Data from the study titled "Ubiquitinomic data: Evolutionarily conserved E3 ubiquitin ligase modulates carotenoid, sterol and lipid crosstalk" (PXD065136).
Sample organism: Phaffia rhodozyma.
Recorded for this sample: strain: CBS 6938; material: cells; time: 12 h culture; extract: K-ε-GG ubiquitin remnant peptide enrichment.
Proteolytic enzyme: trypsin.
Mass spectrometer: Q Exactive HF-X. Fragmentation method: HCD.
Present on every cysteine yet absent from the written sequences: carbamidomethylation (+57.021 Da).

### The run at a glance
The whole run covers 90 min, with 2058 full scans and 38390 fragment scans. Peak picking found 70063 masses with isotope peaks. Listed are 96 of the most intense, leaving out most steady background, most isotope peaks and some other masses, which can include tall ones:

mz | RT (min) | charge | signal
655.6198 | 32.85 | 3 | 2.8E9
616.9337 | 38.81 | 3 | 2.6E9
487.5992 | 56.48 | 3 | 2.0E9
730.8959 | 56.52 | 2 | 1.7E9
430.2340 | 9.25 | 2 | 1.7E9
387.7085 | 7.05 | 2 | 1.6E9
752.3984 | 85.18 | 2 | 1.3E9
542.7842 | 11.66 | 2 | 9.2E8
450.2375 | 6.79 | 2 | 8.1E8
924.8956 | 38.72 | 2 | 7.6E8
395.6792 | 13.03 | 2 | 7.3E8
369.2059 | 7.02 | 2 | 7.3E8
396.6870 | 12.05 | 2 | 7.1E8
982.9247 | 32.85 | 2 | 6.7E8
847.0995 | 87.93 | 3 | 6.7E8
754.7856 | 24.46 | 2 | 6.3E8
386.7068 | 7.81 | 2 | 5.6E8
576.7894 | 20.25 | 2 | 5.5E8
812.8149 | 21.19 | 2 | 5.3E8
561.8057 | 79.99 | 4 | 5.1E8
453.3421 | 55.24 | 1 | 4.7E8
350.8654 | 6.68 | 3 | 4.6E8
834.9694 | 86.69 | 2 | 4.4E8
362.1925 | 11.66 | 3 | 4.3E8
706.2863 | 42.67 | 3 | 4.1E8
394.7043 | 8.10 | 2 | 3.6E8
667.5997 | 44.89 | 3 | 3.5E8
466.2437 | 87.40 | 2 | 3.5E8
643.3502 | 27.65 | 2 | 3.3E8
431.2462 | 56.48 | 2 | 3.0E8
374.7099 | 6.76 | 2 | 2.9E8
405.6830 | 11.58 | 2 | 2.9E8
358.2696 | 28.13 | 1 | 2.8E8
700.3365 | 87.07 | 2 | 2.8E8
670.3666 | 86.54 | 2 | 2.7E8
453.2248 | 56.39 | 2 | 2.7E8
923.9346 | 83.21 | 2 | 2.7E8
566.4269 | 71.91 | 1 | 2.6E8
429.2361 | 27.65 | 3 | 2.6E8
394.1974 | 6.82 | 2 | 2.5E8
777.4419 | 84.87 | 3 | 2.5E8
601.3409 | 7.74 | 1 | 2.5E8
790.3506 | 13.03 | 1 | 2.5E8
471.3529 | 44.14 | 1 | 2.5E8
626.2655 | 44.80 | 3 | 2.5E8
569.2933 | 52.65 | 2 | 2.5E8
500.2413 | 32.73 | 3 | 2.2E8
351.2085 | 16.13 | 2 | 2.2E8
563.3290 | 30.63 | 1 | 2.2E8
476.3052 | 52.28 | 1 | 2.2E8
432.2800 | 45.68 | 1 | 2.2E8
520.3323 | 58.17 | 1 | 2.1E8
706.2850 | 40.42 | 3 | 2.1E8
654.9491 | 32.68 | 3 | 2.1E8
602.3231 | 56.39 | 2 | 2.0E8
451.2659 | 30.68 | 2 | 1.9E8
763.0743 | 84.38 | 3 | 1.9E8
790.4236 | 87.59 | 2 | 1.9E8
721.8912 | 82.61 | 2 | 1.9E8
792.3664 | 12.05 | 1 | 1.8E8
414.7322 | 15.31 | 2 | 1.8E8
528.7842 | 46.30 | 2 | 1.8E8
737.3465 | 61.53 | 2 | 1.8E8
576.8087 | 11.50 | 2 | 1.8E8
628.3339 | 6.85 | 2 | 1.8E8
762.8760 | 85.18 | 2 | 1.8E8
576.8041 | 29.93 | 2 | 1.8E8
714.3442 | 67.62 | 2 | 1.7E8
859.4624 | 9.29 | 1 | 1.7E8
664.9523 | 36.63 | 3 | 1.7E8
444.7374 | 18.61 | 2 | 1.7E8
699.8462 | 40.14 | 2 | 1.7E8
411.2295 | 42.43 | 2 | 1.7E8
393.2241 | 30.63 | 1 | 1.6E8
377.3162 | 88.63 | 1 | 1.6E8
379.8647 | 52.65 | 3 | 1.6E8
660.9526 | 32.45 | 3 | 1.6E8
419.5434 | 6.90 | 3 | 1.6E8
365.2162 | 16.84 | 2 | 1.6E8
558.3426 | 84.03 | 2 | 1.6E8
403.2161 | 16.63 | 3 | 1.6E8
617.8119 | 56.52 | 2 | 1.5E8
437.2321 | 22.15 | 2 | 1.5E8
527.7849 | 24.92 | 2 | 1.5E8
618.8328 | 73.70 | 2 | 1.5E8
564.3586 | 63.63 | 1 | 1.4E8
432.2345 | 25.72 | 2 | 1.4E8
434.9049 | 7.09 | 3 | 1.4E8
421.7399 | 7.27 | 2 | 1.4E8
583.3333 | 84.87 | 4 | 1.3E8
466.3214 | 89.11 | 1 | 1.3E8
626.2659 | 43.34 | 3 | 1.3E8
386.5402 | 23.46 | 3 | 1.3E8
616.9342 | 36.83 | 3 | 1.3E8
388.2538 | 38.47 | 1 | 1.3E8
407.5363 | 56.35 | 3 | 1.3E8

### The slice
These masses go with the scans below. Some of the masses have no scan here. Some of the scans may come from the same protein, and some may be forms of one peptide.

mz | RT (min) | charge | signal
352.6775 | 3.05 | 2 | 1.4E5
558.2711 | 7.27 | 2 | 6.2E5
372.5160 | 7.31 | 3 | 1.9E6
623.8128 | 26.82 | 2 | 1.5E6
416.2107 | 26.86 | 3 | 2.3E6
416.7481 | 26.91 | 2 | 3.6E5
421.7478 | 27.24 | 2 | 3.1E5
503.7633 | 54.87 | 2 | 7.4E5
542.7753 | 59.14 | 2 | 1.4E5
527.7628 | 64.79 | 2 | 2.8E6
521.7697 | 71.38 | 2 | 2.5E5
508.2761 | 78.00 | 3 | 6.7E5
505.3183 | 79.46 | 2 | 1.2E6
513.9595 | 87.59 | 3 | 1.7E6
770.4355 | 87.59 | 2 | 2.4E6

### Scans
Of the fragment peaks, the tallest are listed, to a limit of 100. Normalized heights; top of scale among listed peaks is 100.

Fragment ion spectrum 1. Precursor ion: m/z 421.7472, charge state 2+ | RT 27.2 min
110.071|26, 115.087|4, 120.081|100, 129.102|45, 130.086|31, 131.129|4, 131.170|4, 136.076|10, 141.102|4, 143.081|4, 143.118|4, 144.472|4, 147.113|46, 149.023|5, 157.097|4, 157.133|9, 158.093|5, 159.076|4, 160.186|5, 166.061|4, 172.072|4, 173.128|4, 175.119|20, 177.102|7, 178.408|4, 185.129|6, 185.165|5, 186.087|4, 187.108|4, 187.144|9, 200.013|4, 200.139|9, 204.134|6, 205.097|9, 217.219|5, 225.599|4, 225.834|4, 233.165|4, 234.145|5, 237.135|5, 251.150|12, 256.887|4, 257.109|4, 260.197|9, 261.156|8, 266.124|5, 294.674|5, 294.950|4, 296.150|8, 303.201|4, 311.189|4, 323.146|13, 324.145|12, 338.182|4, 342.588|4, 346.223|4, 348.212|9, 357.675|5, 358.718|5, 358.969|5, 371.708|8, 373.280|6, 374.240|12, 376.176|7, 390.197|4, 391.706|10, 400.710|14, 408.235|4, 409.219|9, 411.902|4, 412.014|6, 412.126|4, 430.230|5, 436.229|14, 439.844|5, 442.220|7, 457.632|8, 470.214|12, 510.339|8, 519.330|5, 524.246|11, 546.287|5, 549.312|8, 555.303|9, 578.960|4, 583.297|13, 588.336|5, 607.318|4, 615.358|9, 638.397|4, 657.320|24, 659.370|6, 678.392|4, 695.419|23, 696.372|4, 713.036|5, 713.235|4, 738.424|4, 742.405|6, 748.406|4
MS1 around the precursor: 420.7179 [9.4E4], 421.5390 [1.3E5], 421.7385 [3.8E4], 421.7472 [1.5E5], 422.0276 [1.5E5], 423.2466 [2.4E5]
Best candidate: FGQHILK
Certainty: 0.99
Protein: rRNA adenine N(6)-methyltransferase (A0A0F7SG40, Phaffia rhodozyma)
Peak labels: 147.113 is y1 +K, 260.197 is y2 +L, 373.280 is y3 +I, 510.339 is y4 +H, 638.397 is y5 +Q, 695.419 is y6 +G, 348.212 is y6 2+, 205.097 is b2 +FG, 470.214 is b4 +QH, 583.297 is b5 +I, 129.102 is y1-H2O, 130.086 is y1-NH3, 311.189 is y5-NH3 2+, 678.392 is y6-NH3, 177.102 is a2, 442.220 is a4, 555.303 is a5, 323.146 is int. GQH, 436.229 is int. GQHI, 110.071 is immonium H, 120.081 is immonium F

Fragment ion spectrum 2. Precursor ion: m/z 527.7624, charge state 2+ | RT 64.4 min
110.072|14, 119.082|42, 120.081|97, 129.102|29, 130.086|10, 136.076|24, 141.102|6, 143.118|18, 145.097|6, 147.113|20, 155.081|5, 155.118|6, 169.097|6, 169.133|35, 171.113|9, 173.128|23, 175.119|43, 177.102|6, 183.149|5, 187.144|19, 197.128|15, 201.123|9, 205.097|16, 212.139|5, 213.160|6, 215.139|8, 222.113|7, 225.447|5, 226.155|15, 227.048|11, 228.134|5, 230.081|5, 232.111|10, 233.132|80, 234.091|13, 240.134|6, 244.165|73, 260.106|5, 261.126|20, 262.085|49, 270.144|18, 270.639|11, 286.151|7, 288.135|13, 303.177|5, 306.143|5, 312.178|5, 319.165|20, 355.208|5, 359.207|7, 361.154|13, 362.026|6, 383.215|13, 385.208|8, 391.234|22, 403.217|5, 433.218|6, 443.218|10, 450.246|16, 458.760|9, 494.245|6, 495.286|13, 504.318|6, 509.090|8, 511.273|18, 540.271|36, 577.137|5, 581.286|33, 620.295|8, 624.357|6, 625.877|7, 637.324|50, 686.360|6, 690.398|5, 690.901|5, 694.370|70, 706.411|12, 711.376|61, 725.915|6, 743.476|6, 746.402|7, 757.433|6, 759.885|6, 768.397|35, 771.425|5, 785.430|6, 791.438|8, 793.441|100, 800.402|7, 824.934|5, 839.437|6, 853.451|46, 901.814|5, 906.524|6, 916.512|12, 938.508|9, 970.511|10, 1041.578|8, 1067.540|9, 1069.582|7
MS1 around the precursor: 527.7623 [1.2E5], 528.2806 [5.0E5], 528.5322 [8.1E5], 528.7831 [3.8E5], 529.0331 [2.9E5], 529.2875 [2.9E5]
Best candidate: TCVLMFQR
Certainty: 0.99
Protein: rRNA adenine N(6)-methyltransferase (A0A0F7SG40, Phaffia rhodozyma)
Peak labels: 175.119 is y1 +R, 303.177 is y2 +Q, 450.246 is y3 +F, 581.286 is y4 +M, 694.370 is y5 +L, 793.441 is y6 +V, 262.085 is b2 +TC, 361.154 is b3 +V, 286.151 is y2-NH3, 433.218 is y3-NH3, 234.091 is a2, 120.081 is immonium F
Looks chimeric with: M(+15.99)LSTTLFPK, 2+, precursor 527.29. Ions: 147.113 is y1, 244.165 is y2, 261.126 is b2, 391.234 is y3, 504.318 is y4, 706.411 is y6, 906.524 is y8

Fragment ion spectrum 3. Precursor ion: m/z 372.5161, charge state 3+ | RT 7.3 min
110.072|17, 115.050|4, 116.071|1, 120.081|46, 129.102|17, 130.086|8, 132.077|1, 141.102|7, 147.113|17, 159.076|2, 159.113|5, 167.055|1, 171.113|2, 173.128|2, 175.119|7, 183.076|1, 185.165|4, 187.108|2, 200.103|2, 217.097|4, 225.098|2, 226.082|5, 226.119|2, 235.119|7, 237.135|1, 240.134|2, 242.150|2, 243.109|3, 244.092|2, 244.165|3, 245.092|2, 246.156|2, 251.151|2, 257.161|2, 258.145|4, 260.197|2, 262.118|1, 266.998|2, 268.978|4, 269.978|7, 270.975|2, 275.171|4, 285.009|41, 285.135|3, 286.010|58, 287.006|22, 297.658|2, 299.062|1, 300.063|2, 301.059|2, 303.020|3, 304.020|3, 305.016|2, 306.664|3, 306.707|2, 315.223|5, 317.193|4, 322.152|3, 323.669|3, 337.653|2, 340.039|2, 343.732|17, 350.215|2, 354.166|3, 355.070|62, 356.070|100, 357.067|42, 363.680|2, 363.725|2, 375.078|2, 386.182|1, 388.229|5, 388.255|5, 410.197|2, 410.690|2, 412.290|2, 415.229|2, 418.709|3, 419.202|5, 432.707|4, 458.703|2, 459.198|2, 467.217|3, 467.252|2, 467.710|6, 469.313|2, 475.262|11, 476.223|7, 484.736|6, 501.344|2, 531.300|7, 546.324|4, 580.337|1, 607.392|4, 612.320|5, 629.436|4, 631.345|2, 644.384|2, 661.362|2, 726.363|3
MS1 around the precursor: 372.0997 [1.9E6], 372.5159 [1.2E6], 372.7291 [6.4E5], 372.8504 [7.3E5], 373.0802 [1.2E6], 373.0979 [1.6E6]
Best candidate: FNQNHSAAAR
Certainty: 0.99
Protein: rRNA adenine N(6)-methyltransferase (A0A0F7SG40, Phaffia rhodozyma)
Peak labels: 175.119 is y1 +R, 246.156 is y2 +A, 317.193 is y3 +A, 388.229 is y4 +A, 475.262 is y5 +S, 612.320 is y6 +H, 306.664 is y6 2+, 726.363 is y7 +N, 484.736 is y9 2+ +NQ, 262.118 is b2 +FN, 297.658 is y6-H2O 2+, 418.709 is y8-H2O 2+, 419.202 is y8-NH3 2+, 476.223 is y9-NH3 2+, 245.092 is b2-NH3, 110.072 is immonium H, 120.081 is immonium F

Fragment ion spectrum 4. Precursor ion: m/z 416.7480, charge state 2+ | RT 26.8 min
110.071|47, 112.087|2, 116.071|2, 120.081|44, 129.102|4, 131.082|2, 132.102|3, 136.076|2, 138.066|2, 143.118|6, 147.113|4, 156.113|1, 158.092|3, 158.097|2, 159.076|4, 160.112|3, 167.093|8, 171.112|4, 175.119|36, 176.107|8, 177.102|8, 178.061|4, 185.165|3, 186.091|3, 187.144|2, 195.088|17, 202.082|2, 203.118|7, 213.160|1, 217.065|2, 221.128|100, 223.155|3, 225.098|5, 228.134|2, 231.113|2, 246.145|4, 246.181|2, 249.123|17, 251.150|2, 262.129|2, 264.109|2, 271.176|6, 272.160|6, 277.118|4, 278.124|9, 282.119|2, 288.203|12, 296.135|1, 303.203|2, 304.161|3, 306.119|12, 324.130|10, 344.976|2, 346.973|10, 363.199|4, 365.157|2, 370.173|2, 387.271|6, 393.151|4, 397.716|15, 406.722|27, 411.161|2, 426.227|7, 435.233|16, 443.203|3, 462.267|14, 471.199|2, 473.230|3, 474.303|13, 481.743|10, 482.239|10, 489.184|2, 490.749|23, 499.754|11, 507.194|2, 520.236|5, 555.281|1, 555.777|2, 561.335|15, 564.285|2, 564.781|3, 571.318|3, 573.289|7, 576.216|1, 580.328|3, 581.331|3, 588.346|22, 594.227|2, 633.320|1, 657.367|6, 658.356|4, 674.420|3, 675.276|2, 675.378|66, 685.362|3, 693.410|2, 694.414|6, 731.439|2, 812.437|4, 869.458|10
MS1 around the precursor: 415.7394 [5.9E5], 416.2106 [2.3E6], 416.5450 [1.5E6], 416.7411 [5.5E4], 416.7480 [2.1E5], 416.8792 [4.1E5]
Best candidate: TGLVVTSR
Certainty: 0.90
Protein: Alkaline phosphatase (A0A0F7SUF9, Phaffia rhodozyma)
Peak labels: 175.119 is y1 +R, 363.199 is y3 +TS, 462.267 is y4 +V, 561.335 is y5 +V, 674.420 is y6 +L, 731.439 is y7 +G, 159.076 is b2 +TG, 272.160 is b3 +L, 158.092 is y1-NH3, 131.082 is a2, 112.087 is immonium R-NH3
Looks chimeric with: TFEGHSNSVLR, 3+, precursor 416.21. Ions: 249.123 is b2, 288.203 is y2, 387.271 is y3, 474.303 is y4, 588.346 is y5, 675.378 is y6, 812.437 is y7, 869.458 is y8

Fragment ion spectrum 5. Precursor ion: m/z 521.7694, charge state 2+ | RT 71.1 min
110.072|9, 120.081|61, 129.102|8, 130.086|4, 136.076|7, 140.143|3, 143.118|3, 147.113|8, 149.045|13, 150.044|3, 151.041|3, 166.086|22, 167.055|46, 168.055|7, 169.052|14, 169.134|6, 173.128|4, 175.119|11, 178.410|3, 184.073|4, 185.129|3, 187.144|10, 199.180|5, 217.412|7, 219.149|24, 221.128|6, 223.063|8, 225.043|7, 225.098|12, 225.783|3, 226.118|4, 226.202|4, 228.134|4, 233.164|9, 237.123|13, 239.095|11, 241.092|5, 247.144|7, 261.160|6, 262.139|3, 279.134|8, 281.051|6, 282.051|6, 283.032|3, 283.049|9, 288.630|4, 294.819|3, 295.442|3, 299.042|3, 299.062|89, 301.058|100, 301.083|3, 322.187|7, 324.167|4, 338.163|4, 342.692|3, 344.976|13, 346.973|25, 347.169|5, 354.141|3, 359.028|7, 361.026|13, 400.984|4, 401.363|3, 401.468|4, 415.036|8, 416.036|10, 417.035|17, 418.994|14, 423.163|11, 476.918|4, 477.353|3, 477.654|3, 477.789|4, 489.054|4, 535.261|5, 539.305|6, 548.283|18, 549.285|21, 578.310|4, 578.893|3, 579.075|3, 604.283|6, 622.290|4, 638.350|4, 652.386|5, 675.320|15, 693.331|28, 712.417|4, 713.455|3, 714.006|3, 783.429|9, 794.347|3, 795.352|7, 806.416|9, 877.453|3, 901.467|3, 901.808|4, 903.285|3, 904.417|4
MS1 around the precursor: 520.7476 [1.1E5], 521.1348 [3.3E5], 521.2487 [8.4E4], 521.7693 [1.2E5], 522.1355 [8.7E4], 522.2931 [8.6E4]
Best candidate: SHGGPVSALAF
Certainty: 0.99
Protein: WD40-repeat-containing subunit of the 18S rRNA processing complex (A0A0F7ST60, Phaffia rhodozyma)
Peak labels: 166.086 is y1 +F, 237.123 is y2 +A, 225.098 is b2 +SH, 535.261 is b6, 622.290 is b7 +S, 693.331 is b8 +A, 347.169 is b8 2+, 806.416 is b9 +L, 877.453 is b10 +A, 604.283 is b7-H2O, 675.320 is b8-H2O, 338.163 is b8-H2O 2+, 110.072 is immonium H, 120.081 is immonium F

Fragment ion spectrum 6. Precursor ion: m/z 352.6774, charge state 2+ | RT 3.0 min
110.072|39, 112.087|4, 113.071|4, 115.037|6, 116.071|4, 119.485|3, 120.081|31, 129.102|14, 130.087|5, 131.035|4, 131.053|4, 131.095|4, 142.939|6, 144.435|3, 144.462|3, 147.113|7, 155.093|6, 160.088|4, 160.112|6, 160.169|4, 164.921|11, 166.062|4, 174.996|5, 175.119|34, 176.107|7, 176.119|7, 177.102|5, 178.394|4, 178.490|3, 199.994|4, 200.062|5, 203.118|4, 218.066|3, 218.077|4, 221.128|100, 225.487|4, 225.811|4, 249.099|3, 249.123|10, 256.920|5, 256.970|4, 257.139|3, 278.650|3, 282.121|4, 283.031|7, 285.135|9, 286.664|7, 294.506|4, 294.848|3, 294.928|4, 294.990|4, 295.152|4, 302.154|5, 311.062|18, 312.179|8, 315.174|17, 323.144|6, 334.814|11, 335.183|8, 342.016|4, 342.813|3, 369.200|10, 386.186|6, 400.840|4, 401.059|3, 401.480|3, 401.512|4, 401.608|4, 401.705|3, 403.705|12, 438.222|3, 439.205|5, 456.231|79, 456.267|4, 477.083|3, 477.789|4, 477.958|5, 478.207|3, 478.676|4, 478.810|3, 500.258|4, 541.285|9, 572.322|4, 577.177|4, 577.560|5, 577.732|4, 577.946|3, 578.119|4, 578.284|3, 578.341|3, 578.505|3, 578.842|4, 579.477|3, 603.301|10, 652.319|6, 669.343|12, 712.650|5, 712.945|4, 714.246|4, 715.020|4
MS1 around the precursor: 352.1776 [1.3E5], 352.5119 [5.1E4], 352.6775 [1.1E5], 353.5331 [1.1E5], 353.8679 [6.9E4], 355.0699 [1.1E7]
Best candidate: none found

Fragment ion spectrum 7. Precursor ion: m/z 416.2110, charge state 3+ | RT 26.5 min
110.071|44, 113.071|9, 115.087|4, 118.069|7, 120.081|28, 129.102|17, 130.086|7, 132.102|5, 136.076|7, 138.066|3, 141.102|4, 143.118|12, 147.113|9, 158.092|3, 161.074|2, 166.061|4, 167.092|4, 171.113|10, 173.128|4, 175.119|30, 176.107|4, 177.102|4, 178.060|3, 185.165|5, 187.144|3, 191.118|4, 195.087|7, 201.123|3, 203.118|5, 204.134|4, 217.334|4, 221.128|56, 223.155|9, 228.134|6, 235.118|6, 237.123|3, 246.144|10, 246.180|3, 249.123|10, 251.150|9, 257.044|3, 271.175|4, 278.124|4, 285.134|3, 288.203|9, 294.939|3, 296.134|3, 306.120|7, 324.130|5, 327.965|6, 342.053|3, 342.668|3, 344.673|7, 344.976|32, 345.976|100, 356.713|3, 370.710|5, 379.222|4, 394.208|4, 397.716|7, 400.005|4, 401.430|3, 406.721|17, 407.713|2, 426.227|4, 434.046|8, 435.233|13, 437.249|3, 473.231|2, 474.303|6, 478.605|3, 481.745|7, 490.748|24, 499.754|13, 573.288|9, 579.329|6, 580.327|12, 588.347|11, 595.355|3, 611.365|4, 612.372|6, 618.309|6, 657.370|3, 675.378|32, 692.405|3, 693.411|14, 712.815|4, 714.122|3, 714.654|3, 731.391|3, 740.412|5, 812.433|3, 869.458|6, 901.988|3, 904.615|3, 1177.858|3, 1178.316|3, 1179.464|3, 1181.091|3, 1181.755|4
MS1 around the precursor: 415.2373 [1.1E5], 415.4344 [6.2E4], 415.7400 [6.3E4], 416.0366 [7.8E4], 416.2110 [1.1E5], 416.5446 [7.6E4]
Best candidate: TFEGHSNSVLR
Certainty: 0.99
Protein: WD40-repeat-containing subunit of the 18S rRNA processing complex (A0A0F7ST60, Phaffia rhodozyma)
Peak labels: 175.119 is y1 +R, 288.203 is y2 +L, 474.303 is y4 +SV, 588.347 is y5 +N, 675.378 is y6 +S, 812.433 is y7 +H, 406.721 is y7 2+, 869.458 is y8 +G, 435.233 is y8 2+, 499.754 is y9 2+ +E, 573.288 is y10 2+ +F, 249.123 is b2 +TF, 158.092 is y1-NH3, 271.175 is y2-NH3, 657.370 is y6-H2O, 397.716 is y7-H2O 2+, 426.227 is y8-H2O 2+, 490.748 is y9-H2O 2+, 221.128 is a2, 306.120 is int. EGH-H2O, 324.130 is int. EGH, 110.071 is immonium H, 120.081 is immonium F

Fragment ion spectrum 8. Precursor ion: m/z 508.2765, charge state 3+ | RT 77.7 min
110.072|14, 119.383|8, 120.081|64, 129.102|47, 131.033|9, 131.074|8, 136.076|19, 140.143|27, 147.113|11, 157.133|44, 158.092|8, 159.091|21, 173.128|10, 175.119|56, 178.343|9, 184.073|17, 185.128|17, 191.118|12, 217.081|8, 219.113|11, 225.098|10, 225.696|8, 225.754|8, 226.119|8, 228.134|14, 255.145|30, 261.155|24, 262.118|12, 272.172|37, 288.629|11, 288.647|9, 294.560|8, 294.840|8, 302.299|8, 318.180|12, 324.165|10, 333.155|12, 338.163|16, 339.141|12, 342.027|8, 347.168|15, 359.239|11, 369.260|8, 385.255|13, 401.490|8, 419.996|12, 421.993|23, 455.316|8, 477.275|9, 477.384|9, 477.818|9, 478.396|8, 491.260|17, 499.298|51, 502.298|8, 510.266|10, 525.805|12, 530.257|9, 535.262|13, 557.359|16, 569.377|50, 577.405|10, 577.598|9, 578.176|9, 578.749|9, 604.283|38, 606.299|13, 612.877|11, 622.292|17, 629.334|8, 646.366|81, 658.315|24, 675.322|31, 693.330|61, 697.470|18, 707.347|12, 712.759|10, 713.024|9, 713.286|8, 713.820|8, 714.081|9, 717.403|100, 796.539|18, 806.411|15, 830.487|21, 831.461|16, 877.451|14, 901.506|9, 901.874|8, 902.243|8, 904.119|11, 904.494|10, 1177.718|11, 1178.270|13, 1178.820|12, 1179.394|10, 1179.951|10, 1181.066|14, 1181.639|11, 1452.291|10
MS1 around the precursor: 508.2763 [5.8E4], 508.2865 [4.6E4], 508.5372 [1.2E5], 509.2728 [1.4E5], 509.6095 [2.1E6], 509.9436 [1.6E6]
Relative to scan 5, this peptide measures about 480.28 Da heavier. The peaks in common include scan 5's b2, b6, b7, b8, b8 2+, b9 and b10. Shifted by that mass: that scan's y1 to 646.366 (y5 here), y2 to 717.403 (y6 here).
Best candidate: SHGGPVSALAFNIPR
Certainty: 0.99
Protein: WD40-repeat-containing subunit of the 18S rRNA processing complex (A0A0F7ST60, Phaffia rhodozyma)
Peak labels: 175.119 is y1 +R, 272.172 is y2 +P, 385.255 is y3 +I, 499.298 is y4 +N, 646.366 is y5 +F, 717.403 is y6 +A, 830.487 is y7 +L, 225.098 is b2 +SH, 339.141 is b4 +GG, 535.262 is b6 +PV, 622.292 is b7 +S, 693.330 is b8 +A, 347.168 is b8 2+, 806.411 is b9 +L, 877.451 is b10 +A, 158.092 is y1-NH3, 255.145 is y2-NH3, 629.334 is y5-NH3, 604.283 is b7-H2O, 675.322 is b8-H2O, 338.163 is b8-H2O 2+, 157.133 is int. AL-CO, 185.128 is int. AL, 191.118 is int. AF-CO, 219.113 is int. AF, 228.134 is int. NI, 262.118 is int. FN, 333.155 is int. AFN, 110.072 is immonium H, 120.081 is immonium F

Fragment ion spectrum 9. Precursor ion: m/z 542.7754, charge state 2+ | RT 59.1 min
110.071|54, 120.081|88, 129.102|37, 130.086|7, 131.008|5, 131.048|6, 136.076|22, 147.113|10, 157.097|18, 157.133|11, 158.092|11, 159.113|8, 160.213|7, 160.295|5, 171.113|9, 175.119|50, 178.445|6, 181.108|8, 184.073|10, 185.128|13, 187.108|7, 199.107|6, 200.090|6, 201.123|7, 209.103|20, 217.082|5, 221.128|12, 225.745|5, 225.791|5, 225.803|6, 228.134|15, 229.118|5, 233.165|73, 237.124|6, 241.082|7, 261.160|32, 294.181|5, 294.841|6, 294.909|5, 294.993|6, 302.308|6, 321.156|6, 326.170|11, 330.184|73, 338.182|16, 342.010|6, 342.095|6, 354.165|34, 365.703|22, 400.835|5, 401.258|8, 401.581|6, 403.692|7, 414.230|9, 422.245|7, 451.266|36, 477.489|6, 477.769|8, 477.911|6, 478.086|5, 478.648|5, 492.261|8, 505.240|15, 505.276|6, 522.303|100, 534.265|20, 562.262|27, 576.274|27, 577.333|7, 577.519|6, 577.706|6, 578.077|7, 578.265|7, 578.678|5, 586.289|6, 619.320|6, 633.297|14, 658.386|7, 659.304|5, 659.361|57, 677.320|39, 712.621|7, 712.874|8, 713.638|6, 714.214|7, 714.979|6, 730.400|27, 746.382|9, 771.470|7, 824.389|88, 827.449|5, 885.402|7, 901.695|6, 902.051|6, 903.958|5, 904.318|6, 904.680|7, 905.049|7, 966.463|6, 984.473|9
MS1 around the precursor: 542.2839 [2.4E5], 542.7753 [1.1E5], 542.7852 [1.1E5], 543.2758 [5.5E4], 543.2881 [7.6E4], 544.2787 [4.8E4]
Best candidate: FLFTASQDR
Certainty: 0.85
Protein: WD40-repeat-containing subunit of the 18S rRNA processing complex (A0A0F7ST60, Phaffia rhodozyma)
Peak labels: 175.119 is y1 +R, 505.240 is y4 +SQD, 576.274 is y5 +A, 677.320 is y6 +T, 824.389 is y7 +F, 261.160 is b2 +FL, 158.092 is y1-NH3, 659.304 is y6-H2O, 403.692 is y7-H2O 2+, 233.165 is a2, 534.265 is precursor-NH3 2+, 120.081 is immonium F

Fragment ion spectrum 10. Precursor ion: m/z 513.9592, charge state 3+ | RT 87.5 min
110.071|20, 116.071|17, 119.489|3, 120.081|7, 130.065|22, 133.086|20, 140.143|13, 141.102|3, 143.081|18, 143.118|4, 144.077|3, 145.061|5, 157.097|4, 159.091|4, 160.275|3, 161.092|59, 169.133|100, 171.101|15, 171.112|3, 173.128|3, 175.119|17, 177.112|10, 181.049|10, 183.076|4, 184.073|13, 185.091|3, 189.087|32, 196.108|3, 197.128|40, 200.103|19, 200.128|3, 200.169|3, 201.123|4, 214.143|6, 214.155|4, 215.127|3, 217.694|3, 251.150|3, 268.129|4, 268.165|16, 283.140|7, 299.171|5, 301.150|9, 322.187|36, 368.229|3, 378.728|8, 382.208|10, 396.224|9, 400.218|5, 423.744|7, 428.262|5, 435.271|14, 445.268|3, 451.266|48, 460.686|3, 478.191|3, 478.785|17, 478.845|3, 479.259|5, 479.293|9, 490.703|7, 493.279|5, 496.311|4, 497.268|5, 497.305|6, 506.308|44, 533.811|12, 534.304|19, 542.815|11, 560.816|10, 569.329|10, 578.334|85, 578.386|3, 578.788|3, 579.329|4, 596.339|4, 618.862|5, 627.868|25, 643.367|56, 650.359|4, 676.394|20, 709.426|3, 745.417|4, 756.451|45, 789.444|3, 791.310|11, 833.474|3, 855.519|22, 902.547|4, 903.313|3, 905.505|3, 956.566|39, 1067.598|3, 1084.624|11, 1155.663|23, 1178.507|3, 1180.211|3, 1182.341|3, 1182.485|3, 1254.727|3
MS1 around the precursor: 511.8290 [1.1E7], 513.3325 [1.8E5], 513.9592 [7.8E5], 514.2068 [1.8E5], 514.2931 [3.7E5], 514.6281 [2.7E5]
Best candidate: TSPVAQTVLHAIFR
Certainty: 0.99
Protein: WD40-repeat-containing subunit of the 18S rRNA processing complex (A0A0F7ST60, Phaffia rhodozyma)
Peak labels: 175.119 is y1 +R, 322.187 is y2 +F, 435.271 is y3 +I, 506.308 is y4 +A, 643.367 is y5 +H, 756.451 is y6 +L, 378.728 is y6 2+, 855.519 is y7 +V, 428.262 is y7 2+, 956.566 is y8 +T, 478.785 is y8 2+, 1084.624 is y9 +Q, 542.815 is y9 2+, 1155.663 is y10 +A, 578.334 is y10 2+, 1254.727 is y11 +V, 627.868 is y11 2+, 676.394 is y12 2+ +P, 451.266 is y12 3+, 189.087 is b2 +TS, 1067.598 is y9-NH3, 533.811 is y9-H2O 2+, 534.304 is y9-NH3 2+, 569.329 is y10-H2O 2+, 618.862 is y11-H2O 2+, 268.129 is b3-H2O, 161.092 is a2, 143.118 is int. VA-CO, 157.097 is int. SP-CO, 169.133 is int. PV-CO, 171.112 is int. VA, 173.128 is int. TV-CO, 185.091 is int. SP, 197.128 is int. PV, 200.103 is int. AQ, 201.123 is int. TV, 251.150 is int. LH, 268.165 is int. PVA, 283.140 is int. AQT-H2O, 299.171 is int. VAQ, 301.150 is int. AQT, 396.224 is int. PVAQ, 400.218 is int. VAQT, 497.268 is int. PVAQT, 596.339 is int. PVAQTV, 110.071 is immonium H, 120.081 is immonium F

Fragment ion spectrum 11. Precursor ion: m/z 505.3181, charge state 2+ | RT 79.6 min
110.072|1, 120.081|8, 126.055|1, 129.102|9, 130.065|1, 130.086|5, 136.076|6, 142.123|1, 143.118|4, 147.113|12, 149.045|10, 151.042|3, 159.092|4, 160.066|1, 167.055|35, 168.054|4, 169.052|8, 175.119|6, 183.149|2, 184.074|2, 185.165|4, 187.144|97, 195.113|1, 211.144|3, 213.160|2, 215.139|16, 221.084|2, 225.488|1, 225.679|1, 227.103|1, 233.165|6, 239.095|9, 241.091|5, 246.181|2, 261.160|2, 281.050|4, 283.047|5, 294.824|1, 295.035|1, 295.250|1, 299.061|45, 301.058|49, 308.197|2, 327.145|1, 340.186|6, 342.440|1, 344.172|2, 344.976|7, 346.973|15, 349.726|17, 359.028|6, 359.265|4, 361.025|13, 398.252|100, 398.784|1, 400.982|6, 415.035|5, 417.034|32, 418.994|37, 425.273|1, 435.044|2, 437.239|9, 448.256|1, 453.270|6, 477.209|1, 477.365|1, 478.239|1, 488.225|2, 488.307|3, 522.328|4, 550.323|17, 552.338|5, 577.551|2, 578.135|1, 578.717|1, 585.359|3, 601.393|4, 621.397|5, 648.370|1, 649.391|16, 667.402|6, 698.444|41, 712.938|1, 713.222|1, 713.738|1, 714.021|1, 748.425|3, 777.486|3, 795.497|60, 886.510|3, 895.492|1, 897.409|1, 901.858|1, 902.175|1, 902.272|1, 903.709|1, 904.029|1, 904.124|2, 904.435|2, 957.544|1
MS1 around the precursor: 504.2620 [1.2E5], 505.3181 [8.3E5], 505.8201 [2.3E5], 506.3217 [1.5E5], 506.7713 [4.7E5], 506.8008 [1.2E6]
Best candidate: TLPPLELVK
Certainty: 0.99
Protein: WD40-repeat-containing subunit of the 18S rRNA processing complex (A0A0F7ST60, Phaffia rhodozyma)
Peak labels: 147.113 is y1 +K, 246.181 is y2 +V, 359.265 is y3 +L, 488.307 is y4 +E, 601.393 is y5 +L, 698.444 is y6 +P, 349.726 is y6 2+, 795.497 is y7 +P, 398.252 is y7 2+, 215.139 is b2 +TL, 522.328 is b5 +PPL, 129.102 is y1-H2O, 130.086 is y1-NH3, 777.486 is y7-H2O, 187.144 is a2, 183.149 is int. LP-CO, 185.165 is int. LV-CO, 195.113 is int. PP, 211.144 is int. LP, 213.160 is int. LV, 308.197 is int. LPP, 340.186 is int. PLE, 437.239 is int. PPLE, 453.270 is int. PLEL, 550.323 is int. PPLEL, 552.338 is int. PLELV, 649.391 is int. PPLELV

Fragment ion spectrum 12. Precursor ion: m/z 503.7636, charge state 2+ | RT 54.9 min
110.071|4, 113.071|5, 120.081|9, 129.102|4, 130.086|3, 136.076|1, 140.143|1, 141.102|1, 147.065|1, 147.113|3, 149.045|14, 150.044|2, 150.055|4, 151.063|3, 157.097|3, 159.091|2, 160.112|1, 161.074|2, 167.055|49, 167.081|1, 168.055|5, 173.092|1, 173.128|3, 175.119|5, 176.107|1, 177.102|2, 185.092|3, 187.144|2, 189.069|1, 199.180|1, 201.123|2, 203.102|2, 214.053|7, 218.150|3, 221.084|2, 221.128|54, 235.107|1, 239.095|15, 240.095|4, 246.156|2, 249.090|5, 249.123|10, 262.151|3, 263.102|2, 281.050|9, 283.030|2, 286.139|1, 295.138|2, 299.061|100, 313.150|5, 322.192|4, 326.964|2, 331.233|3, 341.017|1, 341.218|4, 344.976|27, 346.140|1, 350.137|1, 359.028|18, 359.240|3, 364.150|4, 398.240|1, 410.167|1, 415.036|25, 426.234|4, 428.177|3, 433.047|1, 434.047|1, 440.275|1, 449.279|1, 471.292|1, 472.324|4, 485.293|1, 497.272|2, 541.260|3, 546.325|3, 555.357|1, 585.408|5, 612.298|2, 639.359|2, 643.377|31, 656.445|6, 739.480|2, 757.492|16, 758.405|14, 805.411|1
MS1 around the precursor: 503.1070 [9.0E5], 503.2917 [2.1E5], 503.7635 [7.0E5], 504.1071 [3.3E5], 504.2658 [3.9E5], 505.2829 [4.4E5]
Best candidate: TFDPSQLAK
Certainty: 0.99
Protein: Conserved oligomeric Golgi complex subunit 5 (A0A0F7SE45, Phaffia rhodozyma)
Peak labels: 147.113 is y1 +K, 218.150 is y2 +A, 331.233 is y3 +L, 546.325 is y5 +SQ, 643.377 is y6 +P, 322.192 is y6 2+, 758.405 is y7 +D, 249.123 is b2 +TF, 364.150 is b3 +D, 129.102 is y1-H2O, 130.086 is y1-NH3, 201.123 is y2-NH3, 346.140 is b3-H2O, 221.128 is a2, 295.138 is int. PSQ-H2O, 313.150 is int. PSQ, 426.234 is int. PSQL, 428.177 is int. DPSQ, 497.272 is int. PSQLA, 120.081 is immonium F

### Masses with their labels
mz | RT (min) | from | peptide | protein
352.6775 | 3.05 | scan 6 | unknown | -
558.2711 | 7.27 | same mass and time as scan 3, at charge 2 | FNQNHSAAAR | rRNA adenine N(6)-methyltransferase (A0A0F7SG40)
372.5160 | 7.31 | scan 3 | FNQNHSAAAR | rRNA adenine N(6)-methyltransferase (A0A0F7SG40)
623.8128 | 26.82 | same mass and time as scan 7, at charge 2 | TFEGHSNSVLR | WD40-repeat-containing subunit of the 18S rRNA processing complex (A0A0F7ST60)
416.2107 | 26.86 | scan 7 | TFEGHSNSVLR | WD40-repeat-containing subunit of the 18S rRNA processing complex (A0A0F7ST60)
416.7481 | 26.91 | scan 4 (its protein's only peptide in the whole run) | TGLVVTSR | Alkaline phosphatase (A0A0F7SUF9) (rests on one peptide)
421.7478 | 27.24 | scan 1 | FGQHILK | rRNA adenine N(6)-methyltransferase (A0A0F7SG40)
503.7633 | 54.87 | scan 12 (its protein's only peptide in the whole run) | TFDPSQLAK | Conserved oligomeric Golgi complex subunit 5 (A0A0F7SE45) (rests on one peptide)
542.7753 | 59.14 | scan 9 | FLFTASQDR | WD40-repeat-containing subunit of the 18S rRNA processing complex (A0A0F7ST60)
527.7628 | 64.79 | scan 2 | TCVLMFQR | rRNA adenine N(6)-methyltransferase (A0A0F7SG40)
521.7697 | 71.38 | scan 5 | SHGGPVSALAF | WD40-repeat-containing subunit of the 18S rRNA processing complex (A0A0F7ST60)
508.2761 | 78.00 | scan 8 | SHGGPVSALAFNIPR | WD40-repeat-containing subunit of the 18S rRNA processing complex (A0A0F7ST60)
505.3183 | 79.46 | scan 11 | TLPPLELVK | WD40-repeat-containing subunit of the 18S rRNA processing complex (A0A0F7ST60)
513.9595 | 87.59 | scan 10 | TSPVAQTVLHAIFR | WD40-repeat-containing subunit of the 18S rRNA processing complex (A0A0F7ST60)
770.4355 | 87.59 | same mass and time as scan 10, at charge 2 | TSPVAQTVLHAIFR | WD40-repeat-containing subunit of the 18S rRNA processing complex (A0A0F7ST60)

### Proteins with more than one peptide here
- Scans 1, 2 and 3: 3 peptides of rRNA adenine N(6)-methyltransferase (A0A0F7SG40, Phaffia rhodozyma). These scans cover residues 9-18, 41-47 and 157-164 of its 319 residues.
- Scans 5, 7, 8, 9, 10 and 11: 6 peptides of WD40-repeat-containing subunit of the 18S rRNA processing complex (A0A0F7ST60, Phaffia rhodozyma). These scans cover residues 162-176, 524-532, 666-676, 841-849 and 863-876 of its 1013 residues.